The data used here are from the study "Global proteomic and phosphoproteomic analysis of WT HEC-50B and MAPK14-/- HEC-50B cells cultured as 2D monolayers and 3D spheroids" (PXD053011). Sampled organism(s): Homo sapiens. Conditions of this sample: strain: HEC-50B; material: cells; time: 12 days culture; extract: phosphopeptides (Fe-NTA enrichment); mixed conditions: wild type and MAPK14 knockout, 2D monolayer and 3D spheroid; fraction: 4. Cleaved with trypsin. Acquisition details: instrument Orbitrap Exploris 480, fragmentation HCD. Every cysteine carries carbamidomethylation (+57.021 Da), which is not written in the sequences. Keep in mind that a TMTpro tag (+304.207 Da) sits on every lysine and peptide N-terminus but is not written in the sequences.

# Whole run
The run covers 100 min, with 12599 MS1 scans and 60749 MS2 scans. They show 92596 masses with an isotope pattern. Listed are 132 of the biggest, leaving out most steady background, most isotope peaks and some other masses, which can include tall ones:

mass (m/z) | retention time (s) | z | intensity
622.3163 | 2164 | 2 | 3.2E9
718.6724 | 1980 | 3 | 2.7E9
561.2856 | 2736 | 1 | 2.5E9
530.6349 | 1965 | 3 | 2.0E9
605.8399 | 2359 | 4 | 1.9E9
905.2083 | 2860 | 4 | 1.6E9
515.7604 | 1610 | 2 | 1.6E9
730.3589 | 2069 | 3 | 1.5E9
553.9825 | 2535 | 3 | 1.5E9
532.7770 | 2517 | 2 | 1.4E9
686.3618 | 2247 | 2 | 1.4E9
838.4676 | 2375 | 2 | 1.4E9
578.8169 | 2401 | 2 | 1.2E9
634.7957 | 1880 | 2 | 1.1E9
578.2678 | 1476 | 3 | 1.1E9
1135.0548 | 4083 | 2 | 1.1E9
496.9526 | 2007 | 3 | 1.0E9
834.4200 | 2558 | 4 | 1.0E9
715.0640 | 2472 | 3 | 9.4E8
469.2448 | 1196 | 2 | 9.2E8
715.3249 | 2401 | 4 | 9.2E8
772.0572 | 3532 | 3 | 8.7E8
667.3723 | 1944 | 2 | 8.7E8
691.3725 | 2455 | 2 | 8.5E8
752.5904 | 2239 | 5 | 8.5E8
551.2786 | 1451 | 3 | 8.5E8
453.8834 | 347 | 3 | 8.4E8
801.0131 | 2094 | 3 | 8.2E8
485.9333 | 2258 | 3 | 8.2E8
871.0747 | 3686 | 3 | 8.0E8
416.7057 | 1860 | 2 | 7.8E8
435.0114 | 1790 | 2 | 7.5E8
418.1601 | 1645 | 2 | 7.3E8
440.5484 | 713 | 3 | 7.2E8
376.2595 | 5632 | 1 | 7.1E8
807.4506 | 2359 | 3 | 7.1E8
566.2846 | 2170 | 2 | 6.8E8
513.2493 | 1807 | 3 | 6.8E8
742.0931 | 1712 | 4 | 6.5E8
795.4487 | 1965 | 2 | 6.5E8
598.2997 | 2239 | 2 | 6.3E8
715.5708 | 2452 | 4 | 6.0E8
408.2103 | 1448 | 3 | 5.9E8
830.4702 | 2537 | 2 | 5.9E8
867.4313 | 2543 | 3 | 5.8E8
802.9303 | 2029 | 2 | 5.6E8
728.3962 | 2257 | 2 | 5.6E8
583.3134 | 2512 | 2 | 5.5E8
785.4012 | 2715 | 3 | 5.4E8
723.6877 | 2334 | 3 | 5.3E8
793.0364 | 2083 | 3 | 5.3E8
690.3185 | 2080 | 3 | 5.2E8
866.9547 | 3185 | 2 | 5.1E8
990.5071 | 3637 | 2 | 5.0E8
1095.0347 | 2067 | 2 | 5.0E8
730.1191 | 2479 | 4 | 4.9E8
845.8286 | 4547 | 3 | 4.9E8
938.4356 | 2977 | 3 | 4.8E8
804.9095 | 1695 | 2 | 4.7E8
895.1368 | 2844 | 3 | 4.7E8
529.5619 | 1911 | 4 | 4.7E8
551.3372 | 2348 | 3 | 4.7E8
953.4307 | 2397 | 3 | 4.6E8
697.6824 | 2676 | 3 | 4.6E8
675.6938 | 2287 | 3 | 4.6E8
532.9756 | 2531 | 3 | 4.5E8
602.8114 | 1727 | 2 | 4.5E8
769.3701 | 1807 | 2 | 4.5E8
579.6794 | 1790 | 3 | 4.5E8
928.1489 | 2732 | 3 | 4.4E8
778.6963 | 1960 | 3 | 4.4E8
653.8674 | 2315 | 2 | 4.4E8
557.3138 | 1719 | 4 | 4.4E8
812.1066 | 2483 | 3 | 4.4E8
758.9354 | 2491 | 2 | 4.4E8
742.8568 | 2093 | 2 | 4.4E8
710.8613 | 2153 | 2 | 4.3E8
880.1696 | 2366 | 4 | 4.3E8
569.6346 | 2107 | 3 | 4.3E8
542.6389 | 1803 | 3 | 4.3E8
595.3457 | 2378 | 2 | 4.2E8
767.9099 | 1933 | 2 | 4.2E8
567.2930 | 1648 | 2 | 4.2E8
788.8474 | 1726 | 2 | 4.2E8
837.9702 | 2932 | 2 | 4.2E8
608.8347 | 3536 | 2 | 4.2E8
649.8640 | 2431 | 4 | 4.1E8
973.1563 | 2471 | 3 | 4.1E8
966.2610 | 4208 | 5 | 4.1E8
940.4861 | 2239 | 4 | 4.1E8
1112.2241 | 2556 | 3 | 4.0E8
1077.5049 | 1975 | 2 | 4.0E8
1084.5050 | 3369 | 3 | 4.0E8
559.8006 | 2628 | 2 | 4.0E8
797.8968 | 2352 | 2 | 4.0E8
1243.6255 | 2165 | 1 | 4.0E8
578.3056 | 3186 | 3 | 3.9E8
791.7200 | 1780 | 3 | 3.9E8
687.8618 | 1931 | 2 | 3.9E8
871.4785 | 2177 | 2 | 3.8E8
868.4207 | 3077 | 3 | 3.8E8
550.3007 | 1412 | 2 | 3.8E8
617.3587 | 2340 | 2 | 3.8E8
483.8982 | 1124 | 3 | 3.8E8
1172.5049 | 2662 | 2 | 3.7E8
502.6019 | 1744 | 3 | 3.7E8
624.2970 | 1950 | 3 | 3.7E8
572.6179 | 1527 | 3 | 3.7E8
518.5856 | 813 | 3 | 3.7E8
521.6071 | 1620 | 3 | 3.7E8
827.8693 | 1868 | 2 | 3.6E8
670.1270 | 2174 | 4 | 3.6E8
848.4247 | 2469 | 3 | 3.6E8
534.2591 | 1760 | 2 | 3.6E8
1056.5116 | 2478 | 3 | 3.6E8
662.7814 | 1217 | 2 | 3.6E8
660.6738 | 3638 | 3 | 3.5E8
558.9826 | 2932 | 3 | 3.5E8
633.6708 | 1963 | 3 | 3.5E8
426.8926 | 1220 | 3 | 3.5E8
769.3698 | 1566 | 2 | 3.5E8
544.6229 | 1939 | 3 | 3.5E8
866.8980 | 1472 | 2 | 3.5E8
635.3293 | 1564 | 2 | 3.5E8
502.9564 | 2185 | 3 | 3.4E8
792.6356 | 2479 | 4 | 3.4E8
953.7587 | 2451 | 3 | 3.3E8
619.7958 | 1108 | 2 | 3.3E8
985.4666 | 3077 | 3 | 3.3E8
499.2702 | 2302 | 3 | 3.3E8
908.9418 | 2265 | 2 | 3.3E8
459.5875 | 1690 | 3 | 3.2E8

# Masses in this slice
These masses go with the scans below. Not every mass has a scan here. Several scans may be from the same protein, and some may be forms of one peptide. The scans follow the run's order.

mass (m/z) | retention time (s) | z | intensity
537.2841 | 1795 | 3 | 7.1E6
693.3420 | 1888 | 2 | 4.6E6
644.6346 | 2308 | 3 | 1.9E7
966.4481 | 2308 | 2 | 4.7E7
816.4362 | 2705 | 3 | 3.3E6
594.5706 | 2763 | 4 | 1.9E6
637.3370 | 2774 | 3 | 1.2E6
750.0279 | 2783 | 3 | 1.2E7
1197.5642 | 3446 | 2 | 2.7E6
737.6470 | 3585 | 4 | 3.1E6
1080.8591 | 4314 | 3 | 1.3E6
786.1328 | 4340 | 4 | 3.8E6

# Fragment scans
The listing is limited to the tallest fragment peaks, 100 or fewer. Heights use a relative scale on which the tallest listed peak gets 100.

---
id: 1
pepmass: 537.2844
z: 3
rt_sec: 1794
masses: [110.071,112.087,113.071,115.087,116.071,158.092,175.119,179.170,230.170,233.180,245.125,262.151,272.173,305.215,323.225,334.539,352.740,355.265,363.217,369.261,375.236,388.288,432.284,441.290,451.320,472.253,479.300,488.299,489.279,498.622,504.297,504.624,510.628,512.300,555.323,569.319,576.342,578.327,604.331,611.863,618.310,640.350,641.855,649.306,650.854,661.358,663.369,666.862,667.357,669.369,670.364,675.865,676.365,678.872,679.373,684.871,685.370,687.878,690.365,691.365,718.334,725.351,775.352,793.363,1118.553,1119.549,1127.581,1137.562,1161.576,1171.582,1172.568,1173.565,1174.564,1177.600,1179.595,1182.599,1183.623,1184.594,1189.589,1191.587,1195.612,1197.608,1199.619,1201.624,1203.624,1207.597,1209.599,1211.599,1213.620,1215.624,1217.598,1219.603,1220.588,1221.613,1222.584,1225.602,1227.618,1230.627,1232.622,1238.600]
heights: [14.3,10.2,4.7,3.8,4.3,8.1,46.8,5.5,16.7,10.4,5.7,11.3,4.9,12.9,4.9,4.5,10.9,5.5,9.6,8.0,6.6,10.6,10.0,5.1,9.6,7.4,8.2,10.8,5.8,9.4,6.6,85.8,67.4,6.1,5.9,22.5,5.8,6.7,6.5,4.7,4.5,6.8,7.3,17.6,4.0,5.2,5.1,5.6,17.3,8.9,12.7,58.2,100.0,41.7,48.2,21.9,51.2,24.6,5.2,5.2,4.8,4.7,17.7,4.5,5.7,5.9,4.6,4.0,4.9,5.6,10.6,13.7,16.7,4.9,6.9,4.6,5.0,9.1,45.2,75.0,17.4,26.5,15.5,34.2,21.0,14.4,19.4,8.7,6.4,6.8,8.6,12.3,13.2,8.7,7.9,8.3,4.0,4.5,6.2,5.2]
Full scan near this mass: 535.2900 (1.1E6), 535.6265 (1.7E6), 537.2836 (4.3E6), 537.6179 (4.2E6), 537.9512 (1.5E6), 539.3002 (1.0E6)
ID: KGS[Phospho]CNLSR
Est. probability: 99%
Annotation: 112.087 is immonium R-NH3, 158.092 is y1-NH3, 175.119 is y1, 245.125 is y2-NH3, 262.151 is y2, 305.215 is whole tag, 369.261 is b1^2, 375.236 is y3, 432.284 is b3-H3PO4^2, 472.253 is y4-NH3, 489.279 is y4, 504.624 is prec-H3PO4^3, 512.300 is b4-H3PO4^2, 569.319 is b5-H3PO4^2, 618.310 is b5^2, 649.306 is y5, 718.334 is y6-H3PO4, 775.352 is y7-H3PO4, 1217.598 is b5-H2O

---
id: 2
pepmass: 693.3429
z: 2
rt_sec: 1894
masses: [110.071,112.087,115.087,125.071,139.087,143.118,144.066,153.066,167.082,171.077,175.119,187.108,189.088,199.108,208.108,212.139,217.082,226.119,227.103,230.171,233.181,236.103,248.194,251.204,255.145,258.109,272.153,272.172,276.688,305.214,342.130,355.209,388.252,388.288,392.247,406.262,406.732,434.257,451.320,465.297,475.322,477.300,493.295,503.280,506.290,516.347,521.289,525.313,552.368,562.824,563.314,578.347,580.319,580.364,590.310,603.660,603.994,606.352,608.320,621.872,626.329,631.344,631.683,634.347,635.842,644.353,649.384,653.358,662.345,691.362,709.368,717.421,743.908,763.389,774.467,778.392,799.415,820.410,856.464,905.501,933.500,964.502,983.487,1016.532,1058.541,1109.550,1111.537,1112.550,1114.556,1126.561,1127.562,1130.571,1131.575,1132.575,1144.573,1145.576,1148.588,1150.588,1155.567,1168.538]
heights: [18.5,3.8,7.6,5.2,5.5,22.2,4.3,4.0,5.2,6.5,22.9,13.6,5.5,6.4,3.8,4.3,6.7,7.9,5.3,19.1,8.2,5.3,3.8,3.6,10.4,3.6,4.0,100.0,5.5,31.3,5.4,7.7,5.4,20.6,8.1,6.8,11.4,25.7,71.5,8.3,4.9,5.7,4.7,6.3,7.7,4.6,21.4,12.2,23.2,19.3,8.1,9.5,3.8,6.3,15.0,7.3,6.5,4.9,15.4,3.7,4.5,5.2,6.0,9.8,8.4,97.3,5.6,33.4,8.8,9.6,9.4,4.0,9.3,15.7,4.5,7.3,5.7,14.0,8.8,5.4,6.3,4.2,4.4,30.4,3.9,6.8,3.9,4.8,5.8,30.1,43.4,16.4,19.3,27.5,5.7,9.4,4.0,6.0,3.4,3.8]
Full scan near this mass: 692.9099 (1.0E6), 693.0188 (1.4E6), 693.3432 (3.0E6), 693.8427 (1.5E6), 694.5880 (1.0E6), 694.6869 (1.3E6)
ID: SNGAEGLT[Phospho]PR
Est. probability: 99%
Annotation: 112.087 is immonium R-NH3, 175.119 is y1, 255.145 is y2-NH3, 258.109 is int. GAE, 272.172 is y2, 305.214 is whole tag, 355.209 is y3-H3PO4, 392.247 is b1, 506.290 is b2, 525.313 is y5-H3PO4, 563.314 is b3, 606.352 is a4, 634.347 is b4, 644.353 is prec-H3PO4^2, 763.389 is b5, 820.410 is b6, 905.501 is a7, 933.500 is b7, 1016.532 is b8-H3PO4

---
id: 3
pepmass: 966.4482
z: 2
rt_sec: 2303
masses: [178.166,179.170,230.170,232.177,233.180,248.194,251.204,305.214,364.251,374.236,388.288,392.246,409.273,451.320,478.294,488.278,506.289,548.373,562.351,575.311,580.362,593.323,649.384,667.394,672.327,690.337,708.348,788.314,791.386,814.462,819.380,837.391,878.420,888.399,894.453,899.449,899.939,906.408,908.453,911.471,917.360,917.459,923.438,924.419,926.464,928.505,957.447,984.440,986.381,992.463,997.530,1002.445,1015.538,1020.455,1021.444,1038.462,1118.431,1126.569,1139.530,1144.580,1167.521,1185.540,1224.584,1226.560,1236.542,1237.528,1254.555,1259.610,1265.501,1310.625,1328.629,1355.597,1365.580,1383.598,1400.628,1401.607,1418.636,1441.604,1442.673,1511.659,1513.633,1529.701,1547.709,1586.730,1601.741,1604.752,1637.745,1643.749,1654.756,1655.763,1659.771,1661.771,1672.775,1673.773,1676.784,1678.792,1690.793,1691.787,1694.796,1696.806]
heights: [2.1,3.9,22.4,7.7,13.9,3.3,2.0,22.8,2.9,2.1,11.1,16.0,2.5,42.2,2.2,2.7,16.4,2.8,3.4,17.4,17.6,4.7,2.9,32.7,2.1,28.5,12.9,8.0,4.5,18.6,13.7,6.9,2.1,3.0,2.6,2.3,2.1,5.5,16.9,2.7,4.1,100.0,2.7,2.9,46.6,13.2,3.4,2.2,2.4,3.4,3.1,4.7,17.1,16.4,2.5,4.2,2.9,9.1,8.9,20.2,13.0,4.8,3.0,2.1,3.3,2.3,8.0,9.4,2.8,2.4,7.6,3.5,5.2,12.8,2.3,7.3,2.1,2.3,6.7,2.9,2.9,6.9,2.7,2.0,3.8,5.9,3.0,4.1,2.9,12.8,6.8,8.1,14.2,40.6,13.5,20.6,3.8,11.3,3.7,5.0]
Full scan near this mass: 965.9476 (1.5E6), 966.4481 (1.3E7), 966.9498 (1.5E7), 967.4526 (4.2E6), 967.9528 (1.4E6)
ID: SNS[Phospho]DESNFSEK
Est. probability: 99%
Annotation: 305.214 is whole tag, 364.251 is a1, 392.246 is b1, 451.320 is y1, 478.294 is a2, 488.278 is b2-H2O, 506.289 is b2, 562.351 is y2-H2O, 575.311 is b3-H3PO4, 580.362 is y2, 649.384 is y3-H2O, 667.394 is y3, 690.337 is b4-H3PO4, 788.314 is b4, 814.462 is y4, 819.380 is b5-H3PO4, 906.408 is b6-H3PO4, 911.471 is y5-NH3, 917.360 is b5, 917.459 is prec-H3PO4^2, 928.505 is y5, 957.447 is prec-H2O^2, 986.381 is b6-H2O, 997.530 is y6-H2O, 1015.538 is y6, 1020.455 is b7-H3PO4, 1118.431 is b7, 1126.569 is y7-H2O, 1144.580 is y7, 1167.521 is b8-H3PO4, 1254.555 is b9-H3PO4, 1259.610 is y8, 1265.501 is b8, 1328.629 is y9-H3PO4, 1383.598 is b10-H3PO4, 1442.673 is y10-H3PO4

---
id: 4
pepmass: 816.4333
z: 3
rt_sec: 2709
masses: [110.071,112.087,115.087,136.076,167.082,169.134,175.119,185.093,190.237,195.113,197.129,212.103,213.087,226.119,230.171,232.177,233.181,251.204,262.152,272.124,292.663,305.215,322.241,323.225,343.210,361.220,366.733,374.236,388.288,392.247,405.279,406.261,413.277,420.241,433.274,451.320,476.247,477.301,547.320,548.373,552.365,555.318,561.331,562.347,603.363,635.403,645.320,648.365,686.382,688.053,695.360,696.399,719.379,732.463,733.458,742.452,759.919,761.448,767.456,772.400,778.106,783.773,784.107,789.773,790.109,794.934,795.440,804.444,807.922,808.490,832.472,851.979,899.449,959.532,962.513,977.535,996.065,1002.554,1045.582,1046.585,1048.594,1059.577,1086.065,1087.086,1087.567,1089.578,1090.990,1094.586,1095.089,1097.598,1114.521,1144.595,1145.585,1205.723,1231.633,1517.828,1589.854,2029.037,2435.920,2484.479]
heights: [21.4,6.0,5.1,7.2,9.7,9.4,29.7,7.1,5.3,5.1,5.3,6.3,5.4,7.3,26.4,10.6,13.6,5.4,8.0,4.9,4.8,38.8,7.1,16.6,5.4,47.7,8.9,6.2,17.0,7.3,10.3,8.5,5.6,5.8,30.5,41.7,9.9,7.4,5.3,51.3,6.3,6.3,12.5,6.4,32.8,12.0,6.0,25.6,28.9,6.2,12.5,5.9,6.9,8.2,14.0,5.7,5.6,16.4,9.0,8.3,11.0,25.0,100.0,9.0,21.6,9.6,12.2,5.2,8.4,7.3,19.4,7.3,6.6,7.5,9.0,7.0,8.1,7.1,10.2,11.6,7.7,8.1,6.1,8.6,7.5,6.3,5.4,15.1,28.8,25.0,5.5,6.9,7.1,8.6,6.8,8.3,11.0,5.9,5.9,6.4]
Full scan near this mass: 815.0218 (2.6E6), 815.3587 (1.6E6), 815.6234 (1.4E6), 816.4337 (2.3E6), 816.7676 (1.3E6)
ID: QQSIAGS[Phospho]ADSKPIDVSR
Est. probability: 99%
Annotation: 112.087 is immonium R-NH3, 175.119 is y1, 262.152 is y2, 305.215 is whole tag, 343.210 is y3-H2O, 361.220 is y3, 405.279 is a1, 433.274 is b1, 476.247 is y4, 561.331 is b2, 603.363 is y8^2, 648.365 is b3, 686.382 is y6, 696.399 is y10^2, 733.458 is a4, 761.448 is b4, 783.773 is prec-H3PO4^3, 794.934 is y13-H3PO4^2, 795.440 is y13-H3PO4^2 M+1, 1144.595 is b9-H3PO4, 1205.723 is y8, 1231.633 is b10-H3PO4, 1517.828 is y12-H3PO4

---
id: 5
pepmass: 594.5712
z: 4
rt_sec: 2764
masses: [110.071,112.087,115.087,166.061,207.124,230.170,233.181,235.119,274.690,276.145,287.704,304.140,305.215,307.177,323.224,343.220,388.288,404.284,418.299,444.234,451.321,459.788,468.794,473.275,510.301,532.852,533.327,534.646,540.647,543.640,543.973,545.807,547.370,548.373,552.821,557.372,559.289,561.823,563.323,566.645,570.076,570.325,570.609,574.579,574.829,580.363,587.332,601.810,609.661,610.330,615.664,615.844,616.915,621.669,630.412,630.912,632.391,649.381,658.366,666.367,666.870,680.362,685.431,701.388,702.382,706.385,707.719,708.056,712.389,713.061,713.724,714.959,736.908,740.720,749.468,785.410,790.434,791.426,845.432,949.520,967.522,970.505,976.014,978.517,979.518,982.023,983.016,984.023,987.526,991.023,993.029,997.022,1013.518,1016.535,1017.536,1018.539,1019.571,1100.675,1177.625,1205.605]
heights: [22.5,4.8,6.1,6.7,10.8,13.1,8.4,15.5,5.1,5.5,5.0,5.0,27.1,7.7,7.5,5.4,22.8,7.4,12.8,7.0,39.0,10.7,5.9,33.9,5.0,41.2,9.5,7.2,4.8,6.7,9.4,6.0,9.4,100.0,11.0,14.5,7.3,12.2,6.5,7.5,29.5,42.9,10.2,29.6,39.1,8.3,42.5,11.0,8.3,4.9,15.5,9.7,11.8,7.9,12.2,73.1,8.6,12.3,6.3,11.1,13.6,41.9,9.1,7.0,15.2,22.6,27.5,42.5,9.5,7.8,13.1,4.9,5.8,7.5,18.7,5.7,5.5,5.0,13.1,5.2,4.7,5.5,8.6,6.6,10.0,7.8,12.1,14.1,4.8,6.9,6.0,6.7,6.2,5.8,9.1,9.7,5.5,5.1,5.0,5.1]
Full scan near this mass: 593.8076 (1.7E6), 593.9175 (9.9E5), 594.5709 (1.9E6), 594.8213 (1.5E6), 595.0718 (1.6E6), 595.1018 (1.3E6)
ID: LRQQDLDGELRS[Phospho]EK
Est. probability: 99%
Annotation: 112.087 is immonium R-NH3, 287.704 is b2^2, 305.215 is whole tag, 343.220 is b3-NH3^2, 418.299 is b1, 451.321 is y1, 459.788 is y5-H3PO4^2, 473.275 is b5^2, 543.640 is b11^3, 543.973 is b11^3 M+1, 552.821 is y7-H3PO4^2, 557.372 is b2-NH3, 570.076 is prec-H3PO4^4, 570.325 is prec-H3PO4^4 M+1, 580.363 is y2, 587.332 is b7^2, 601.810 is y7^2, 610.330 is y8-H3PO4^2, 615.844 is b8^2, 649.381 is y3-H3PO4, 666.870 is y9-H3PO4^2, 680.362 is b9^2, 685.431 is b3-NH3, 736.908 is b10^2

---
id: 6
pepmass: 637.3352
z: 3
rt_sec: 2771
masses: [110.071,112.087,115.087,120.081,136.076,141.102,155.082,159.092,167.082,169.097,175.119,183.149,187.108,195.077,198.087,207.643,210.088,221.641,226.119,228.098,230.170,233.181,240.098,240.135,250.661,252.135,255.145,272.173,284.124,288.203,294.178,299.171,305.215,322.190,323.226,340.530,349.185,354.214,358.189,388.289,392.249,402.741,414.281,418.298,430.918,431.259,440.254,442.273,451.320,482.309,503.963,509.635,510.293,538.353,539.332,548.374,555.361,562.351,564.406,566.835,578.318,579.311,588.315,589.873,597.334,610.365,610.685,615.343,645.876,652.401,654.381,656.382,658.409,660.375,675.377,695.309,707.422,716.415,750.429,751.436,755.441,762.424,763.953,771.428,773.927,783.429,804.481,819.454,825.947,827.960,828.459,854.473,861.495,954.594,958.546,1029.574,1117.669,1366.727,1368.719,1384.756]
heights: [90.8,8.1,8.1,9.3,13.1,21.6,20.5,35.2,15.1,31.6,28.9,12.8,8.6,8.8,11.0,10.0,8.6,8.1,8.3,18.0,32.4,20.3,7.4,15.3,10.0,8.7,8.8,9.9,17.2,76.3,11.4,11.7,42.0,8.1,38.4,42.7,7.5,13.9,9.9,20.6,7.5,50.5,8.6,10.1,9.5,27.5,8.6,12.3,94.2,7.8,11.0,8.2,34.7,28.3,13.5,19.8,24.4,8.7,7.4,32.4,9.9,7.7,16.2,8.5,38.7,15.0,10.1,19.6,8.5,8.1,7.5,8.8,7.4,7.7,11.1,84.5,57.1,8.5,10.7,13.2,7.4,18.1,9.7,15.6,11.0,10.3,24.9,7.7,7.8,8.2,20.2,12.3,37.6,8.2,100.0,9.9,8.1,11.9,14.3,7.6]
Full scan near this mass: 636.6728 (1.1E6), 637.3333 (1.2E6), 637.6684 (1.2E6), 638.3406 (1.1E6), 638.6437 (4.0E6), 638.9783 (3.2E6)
ID: GS[Phospho]PSPAAPGPPAGPLPR
Est. probability: 90%
Lower-ranked matches: GSPS[Phospho]PAAPGPPAGPLPR (confidence 10%)
The peaks do not settle the modification site.
Annotation (best match): 112.087 is immonium R-NH3, 175.119 is y1, 226.119 is int. APG, 240.135 is int. PAA, 252.135 is int. PGP, 255.145 is y2-NH3, 272.173 is y2, 305.215 is whole tag, 349.185 is int. PGPP, 354.214 is y7^2, 402.741 is y8^2, 482.309 is y4, 539.332 is y5, 610.365 is y6, 615.343 is b4-H3PO4, 695.309 is b4-H2O, 707.422 is y7, 783.429 is b6-H3PO4, 804.481 is y8, 854.473 is b7-H3PO4, 861.495 is y9, 958.546 is y10, 1029.574 is y11

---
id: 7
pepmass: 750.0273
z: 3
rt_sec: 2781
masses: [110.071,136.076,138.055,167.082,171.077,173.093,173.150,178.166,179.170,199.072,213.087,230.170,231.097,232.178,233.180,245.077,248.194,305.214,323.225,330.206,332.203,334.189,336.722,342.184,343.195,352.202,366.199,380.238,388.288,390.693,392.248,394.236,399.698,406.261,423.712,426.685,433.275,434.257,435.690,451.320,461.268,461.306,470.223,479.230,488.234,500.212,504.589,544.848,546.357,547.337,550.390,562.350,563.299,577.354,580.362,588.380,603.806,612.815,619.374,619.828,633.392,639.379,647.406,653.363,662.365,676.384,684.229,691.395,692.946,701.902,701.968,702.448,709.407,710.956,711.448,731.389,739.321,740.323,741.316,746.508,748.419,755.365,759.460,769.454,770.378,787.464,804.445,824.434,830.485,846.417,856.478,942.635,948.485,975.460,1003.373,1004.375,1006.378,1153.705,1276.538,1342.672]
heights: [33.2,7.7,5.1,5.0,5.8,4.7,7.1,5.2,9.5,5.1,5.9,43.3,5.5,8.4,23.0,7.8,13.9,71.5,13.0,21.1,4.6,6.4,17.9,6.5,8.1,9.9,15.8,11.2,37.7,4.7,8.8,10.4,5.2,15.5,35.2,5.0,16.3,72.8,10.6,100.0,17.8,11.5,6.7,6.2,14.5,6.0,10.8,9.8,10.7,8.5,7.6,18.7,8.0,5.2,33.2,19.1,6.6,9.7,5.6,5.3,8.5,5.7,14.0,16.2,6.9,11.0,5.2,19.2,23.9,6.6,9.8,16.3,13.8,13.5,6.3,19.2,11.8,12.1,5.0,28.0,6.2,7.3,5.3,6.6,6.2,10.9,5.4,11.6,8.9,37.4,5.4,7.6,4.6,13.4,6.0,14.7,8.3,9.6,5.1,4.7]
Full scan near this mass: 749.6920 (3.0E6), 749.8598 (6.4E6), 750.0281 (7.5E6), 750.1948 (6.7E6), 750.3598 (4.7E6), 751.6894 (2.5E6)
ID: unassigned

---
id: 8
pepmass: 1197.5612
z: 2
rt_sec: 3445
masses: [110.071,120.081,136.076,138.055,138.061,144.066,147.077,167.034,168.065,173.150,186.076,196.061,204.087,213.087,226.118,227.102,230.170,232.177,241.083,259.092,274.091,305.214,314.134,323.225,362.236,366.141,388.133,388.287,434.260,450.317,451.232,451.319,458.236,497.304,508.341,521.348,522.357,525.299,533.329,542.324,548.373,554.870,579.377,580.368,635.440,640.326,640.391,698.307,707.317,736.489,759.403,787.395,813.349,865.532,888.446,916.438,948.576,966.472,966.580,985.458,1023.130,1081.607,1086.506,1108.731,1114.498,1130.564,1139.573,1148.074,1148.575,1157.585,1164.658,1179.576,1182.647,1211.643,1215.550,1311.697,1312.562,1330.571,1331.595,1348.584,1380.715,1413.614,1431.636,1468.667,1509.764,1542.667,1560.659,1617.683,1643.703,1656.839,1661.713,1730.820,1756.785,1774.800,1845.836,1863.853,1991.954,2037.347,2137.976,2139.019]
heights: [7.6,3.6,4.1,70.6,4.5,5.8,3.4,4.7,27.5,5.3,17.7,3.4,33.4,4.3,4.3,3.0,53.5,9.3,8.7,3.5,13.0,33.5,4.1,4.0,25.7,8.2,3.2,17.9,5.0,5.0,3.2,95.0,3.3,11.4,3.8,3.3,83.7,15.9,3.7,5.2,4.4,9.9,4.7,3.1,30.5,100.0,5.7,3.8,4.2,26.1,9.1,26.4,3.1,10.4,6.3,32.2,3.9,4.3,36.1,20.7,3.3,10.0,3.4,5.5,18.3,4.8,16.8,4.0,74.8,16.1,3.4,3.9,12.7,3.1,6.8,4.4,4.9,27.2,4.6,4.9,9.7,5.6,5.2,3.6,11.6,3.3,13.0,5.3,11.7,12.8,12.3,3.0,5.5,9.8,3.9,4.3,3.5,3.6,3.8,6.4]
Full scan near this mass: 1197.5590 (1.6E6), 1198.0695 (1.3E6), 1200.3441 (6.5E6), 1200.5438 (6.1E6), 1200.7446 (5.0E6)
ID: GYDFES[Phospho]ETDTETIAK
Est. probability: 99%
Annotation: 120.081 is immonium F, 136.076 is immonium Y, 305.214 is whole tag, 362.236 is b1, 451.319 is y1, 497.304 is a2, 522.357 is y2, 525.299 is b2, 635.440 is y3, 640.326 is b3, 736.489 is y4, 759.403 is a4, 787.395 is b4, 865.532 is y5, 888.446 is a5, 916.438 is b5, 948.576 is y6-H2O, 966.580 is y6, 985.458 is b6-H3PO4, 1081.607 is y7, 1114.498 is b7-H3PO4, 1148.575 is prec-H3PO4^2, 1182.647 is y8, 1215.550 is b8-H3PO4, 1311.697 is y9, 1330.571 is b9-H3PO4, 1380.715 is y10-H3PO4, 1431.636 is b10-H3PO4, 1509.764 is y11-H3PO4, 1560.659 is b11-H3PO4, 1656.839 is y12-H3PO4, 1661.713 is b12-H3PO4, 1774.800 is b13-H3PO4, 1845.836 is b14-H3PO4

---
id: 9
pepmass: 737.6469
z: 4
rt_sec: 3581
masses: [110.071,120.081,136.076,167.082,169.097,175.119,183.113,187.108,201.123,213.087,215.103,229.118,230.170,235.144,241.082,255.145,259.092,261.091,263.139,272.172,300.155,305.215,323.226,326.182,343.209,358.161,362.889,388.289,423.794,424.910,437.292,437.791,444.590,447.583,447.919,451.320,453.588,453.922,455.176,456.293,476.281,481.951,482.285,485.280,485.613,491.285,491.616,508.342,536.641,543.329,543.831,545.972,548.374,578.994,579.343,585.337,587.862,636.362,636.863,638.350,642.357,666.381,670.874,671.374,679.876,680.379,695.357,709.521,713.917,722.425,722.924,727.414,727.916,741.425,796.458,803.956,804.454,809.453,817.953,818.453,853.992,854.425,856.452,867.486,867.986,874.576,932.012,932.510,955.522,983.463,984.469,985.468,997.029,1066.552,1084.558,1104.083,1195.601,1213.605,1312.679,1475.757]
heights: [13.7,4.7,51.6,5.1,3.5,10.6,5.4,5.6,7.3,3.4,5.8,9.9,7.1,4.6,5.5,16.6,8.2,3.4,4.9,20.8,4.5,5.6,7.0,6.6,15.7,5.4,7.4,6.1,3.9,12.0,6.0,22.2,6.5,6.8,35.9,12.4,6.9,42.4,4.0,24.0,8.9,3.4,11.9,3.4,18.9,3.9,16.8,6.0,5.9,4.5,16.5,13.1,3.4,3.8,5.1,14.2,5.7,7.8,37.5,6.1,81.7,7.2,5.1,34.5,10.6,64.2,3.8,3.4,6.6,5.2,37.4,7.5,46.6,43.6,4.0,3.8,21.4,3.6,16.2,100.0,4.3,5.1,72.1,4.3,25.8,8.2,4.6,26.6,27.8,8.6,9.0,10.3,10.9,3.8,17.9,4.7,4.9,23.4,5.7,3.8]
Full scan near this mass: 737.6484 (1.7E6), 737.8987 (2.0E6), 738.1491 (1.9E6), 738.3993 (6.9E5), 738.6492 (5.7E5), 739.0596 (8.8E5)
ID: KHPDADSLYVEEVDVGEIAPR
Est. probability: 99%
Annotation: 110.071 is immonium H, 136.076 is immonium Y, 169.097 is int. AP, 175.119 is y1, 183.113 is int. SL-H2O, 187.108 is int. VD-CO, 201.123 is int. SL, 213.087 is int. PD, 215.103 is int. VD, 229.118 is int. VE, 235.144 is int. YV-CO, 241.082 is int. EE-H2O, 255.145 is y2-NH3, 259.092 is int. EE, 263.139 is int. YV, 272.172 is y2, 300.155 is int. GEI, 305.215 is whole tag, 326.182 is y3-NH3, 343.209 is y3, 358.161 is int. VEE, 362.889 is b4^3, 424.910 is b6^3, 437.791 is b2^2, 453.922 is b7^3, 456.293 is y4, 491.616 is b8^3, 543.831 is b4^2, 545.972 is b9^3, 578.994 is b10^3, 585.337 is y5, 636.863 is b6^2, 642.357 is y6, 671.374 is b7-H2O^2, 680.379 is b7^2, 709.521 is a1, 727.916 is b8-H2O^2, 741.425 is y7, 809.453 is b9-H2O^2, 818.453 is b9^2, 856.452 is y8, 867.986 is b10^2, 874.576 is b2, 932.510 is b11^2, 955.522 is y9, 997.029 is b12^2, 1066.552 is y10-H2O, 1084.558 is y10, 1104.083 is b14^2, 1195.601 is y11-H2O, 1213.605 is y11, 1312.679 is y12

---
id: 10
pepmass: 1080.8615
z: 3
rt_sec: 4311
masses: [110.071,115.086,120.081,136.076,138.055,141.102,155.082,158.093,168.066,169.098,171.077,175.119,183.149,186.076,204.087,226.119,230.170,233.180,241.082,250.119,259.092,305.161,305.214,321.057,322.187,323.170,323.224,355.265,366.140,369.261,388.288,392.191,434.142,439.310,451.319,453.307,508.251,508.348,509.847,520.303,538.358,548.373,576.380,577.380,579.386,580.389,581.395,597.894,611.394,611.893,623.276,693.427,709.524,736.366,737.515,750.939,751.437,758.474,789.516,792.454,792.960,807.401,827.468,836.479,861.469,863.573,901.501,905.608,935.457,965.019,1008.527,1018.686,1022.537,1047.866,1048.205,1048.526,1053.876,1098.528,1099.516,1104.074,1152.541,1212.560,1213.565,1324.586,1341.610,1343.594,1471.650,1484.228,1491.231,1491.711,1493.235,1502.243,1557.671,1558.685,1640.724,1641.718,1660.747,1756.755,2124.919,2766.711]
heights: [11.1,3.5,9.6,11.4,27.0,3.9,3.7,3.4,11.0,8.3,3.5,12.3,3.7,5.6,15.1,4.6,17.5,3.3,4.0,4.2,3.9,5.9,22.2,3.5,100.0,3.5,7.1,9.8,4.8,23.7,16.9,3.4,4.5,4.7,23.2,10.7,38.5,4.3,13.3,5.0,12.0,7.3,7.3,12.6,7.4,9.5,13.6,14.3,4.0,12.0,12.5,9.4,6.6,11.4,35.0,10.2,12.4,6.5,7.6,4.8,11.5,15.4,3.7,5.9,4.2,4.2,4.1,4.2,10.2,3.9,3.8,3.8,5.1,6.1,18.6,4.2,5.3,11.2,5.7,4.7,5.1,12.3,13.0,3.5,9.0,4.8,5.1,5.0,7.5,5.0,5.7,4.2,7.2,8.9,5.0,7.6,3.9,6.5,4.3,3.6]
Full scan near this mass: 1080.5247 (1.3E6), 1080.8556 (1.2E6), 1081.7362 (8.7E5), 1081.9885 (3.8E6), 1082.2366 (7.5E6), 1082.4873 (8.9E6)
ID: KPALGFYDT[Phospho]SEENYQALDADFR via the M+2 peak
Est. probability: 98%
Annotation: 120.081 is immonium F, 136.076 is immonium Y, 141.102 is int. PA-CO, 158.093 is y1-NH3, 169.098 is int. PA, 175.119 is y1, 241.082 is int. EE-H2O, 259.092 is int. EE, 305.161 is y2-NH3, 305.214 is whole tag, 322.187 is y2, 369.261 is b1^2, 453.307 is b3^2, 508.251 is y4, 509.847 is b4^2, 538.358 is b5^2, 611.893 is b6^2, 623.276 is y5, 693.427 is b7^2, 709.524 is a1, 736.366 is y6, 737.515 is b1, 750.939 is b8^2, 751.437 is b8^2 M+1, 792.454 is b9-H3PO4^2, 792.960 is b9-H3PO4^2 M+1, 807.401 is y7, 905.608 is b3, 935.457 is y8, 965.019 is b12-H3PO4^2, 1018.686 is b4, 1098.528 is y9, 1152.541 is b14^2, 1212.560 is y10, 1213.565 is y10 M+1, 1324.586 is y11-NH3, 1341.610 is y11, 1557.671 is y13, 1558.685 is y13 M+1, 1640.724 is y14-H3PO4, 1641.718 is y14-H3PO4 M+1

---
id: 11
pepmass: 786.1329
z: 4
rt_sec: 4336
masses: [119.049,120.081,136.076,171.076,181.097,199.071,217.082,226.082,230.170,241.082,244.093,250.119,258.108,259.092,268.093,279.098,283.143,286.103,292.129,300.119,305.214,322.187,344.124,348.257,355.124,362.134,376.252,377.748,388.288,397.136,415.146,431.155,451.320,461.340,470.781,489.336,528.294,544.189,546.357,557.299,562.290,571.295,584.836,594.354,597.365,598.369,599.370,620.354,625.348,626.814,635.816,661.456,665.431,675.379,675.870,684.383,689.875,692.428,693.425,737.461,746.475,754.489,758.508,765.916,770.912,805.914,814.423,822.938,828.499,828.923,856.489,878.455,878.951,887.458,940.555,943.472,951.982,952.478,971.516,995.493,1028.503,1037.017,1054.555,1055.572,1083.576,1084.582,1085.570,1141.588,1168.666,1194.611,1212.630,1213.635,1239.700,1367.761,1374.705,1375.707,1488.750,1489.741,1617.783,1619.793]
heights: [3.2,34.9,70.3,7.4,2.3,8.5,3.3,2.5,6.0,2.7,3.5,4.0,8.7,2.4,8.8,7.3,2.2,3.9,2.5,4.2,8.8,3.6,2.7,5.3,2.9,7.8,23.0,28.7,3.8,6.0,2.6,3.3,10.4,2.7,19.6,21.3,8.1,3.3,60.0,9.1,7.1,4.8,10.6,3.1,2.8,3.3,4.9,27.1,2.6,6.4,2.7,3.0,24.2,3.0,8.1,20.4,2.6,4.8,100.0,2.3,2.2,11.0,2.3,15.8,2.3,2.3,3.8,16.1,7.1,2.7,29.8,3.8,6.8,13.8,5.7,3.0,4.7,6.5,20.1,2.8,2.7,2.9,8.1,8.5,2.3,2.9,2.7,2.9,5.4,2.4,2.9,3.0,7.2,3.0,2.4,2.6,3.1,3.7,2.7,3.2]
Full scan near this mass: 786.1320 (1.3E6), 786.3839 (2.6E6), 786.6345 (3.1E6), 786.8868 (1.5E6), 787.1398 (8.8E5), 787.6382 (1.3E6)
ID: ALGFYDT[Phospho]SEENYQALDADFRK
Est. probability: 75%
Lower-ranked matches: ALGFYDTS[Phospho]EENYQALDADFRK (confidence 25%)
The peaks do not settle the modification site.
Annotation (best match): 120.081 is immonium F, 136.076 is immonium Y, 199.071 is int. SE-H2O, 217.082 is int. SE, 226.082 is int. EN-H2O, 241.082 is int. EE-H2O, 244.093 is int. EN, 259.092 is int. EE, 279.098 is int. YD, 292.129 is int. YQ, 305.214 is whole tag, 348.257 is a1, 376.252 is b1, 377.748 is y3^2, 451.320 is y1, 461.340 is a2, 470.781 is y5^2, 489.336 is b2, 528.294 is y6^2, 546.357 is b3, 584.836 is y7^2, 620.354 is y8^2, 665.431 is a4, 675.379 is y9-H2O^2, 675.870 is y9-NH3^2, 684.383 is y9^2, 693.425 is b4, 737.461 is y3-NH3, 754.489 is y3, 765.916 is y10^2, 814.423 is y11-NH3^2, 822.938 is y11^2, 828.499 is a5, 856.489 is b5, 878.455 is y12-H2O^2, 878.951 is y12-NH3^2, 887.458 is y12^2, 940.555 is y5, 943.472 is y13-NH3^2, 951.982 is y13^2, 952.478 is y13^2 M+1, 971.516 is b6, 995.493 is y14^2, 1037.017 is y15-H3PO4^2, 1054.555 is b7-H3PO4, 1055.572 is y6, 1141.588 is b8-H3PO4, 1168.666 is y7, 1239.700 is y8, 1367.761 is y9

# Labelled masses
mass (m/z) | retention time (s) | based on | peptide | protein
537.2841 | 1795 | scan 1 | KGS[Phospho]CNLSR | GFPT1
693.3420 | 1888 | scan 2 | SNGAEGLT[Phospho]PR | CDC5L
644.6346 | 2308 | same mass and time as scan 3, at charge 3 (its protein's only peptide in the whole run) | SNS[Phospho]DESNFSEK | BCL10 (rests on one peptide)
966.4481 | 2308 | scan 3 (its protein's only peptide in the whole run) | SNS[Phospho]DESNFSEK | BCL10 (rests on one peptide)
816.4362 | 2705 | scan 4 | QQSIAGS[Phospho]ADSKPIDVSR | AIMP1
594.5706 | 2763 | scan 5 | LRQQDLDGELRS[Phospho]EK | CDC5L
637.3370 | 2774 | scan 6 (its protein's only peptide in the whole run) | GS[Phospho]PSPAAPGPPAGPLPR (site uncertain) | CARMIL2 (rests on one peptide)
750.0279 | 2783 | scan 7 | not assigned | -
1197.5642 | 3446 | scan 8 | GYDFES[Phospho]ETDTETIAK | GFPT1
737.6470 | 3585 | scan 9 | KHPDADSLYVEEVDVGEIAPR | AIMP1
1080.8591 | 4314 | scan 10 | KPALGFYDT[Phospho]SEENYQALDADFR via the M+2 peak | CDC5L
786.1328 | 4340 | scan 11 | ALGFYDT[Phospho]SEENYQALDADFRK (site uncertain) | CDC5L

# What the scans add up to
- Scans 1 and 8: 2 peptides of Glutamine--fructose-6-phosphate aminotransferase [isomerizing] 1 (GFPT1, Q06210). These scans cover residues 140-154 and 251-258 of its 699 residues.
- Scans 2, 5, 10 and 11: 4 peptides of Cell division cycle 5-like protein (CDC5L, Q99459). These scans cover residues 219-255 and 417-426 of its 802 residues.
- Scans 4 and 9: 2 peptides of Aminoacyl tRNA synthase complex-interacting multifunctional protein 1 (AIMP1, Q12904). These scans cover residues 138-154 and 167-187 of its 312 residues.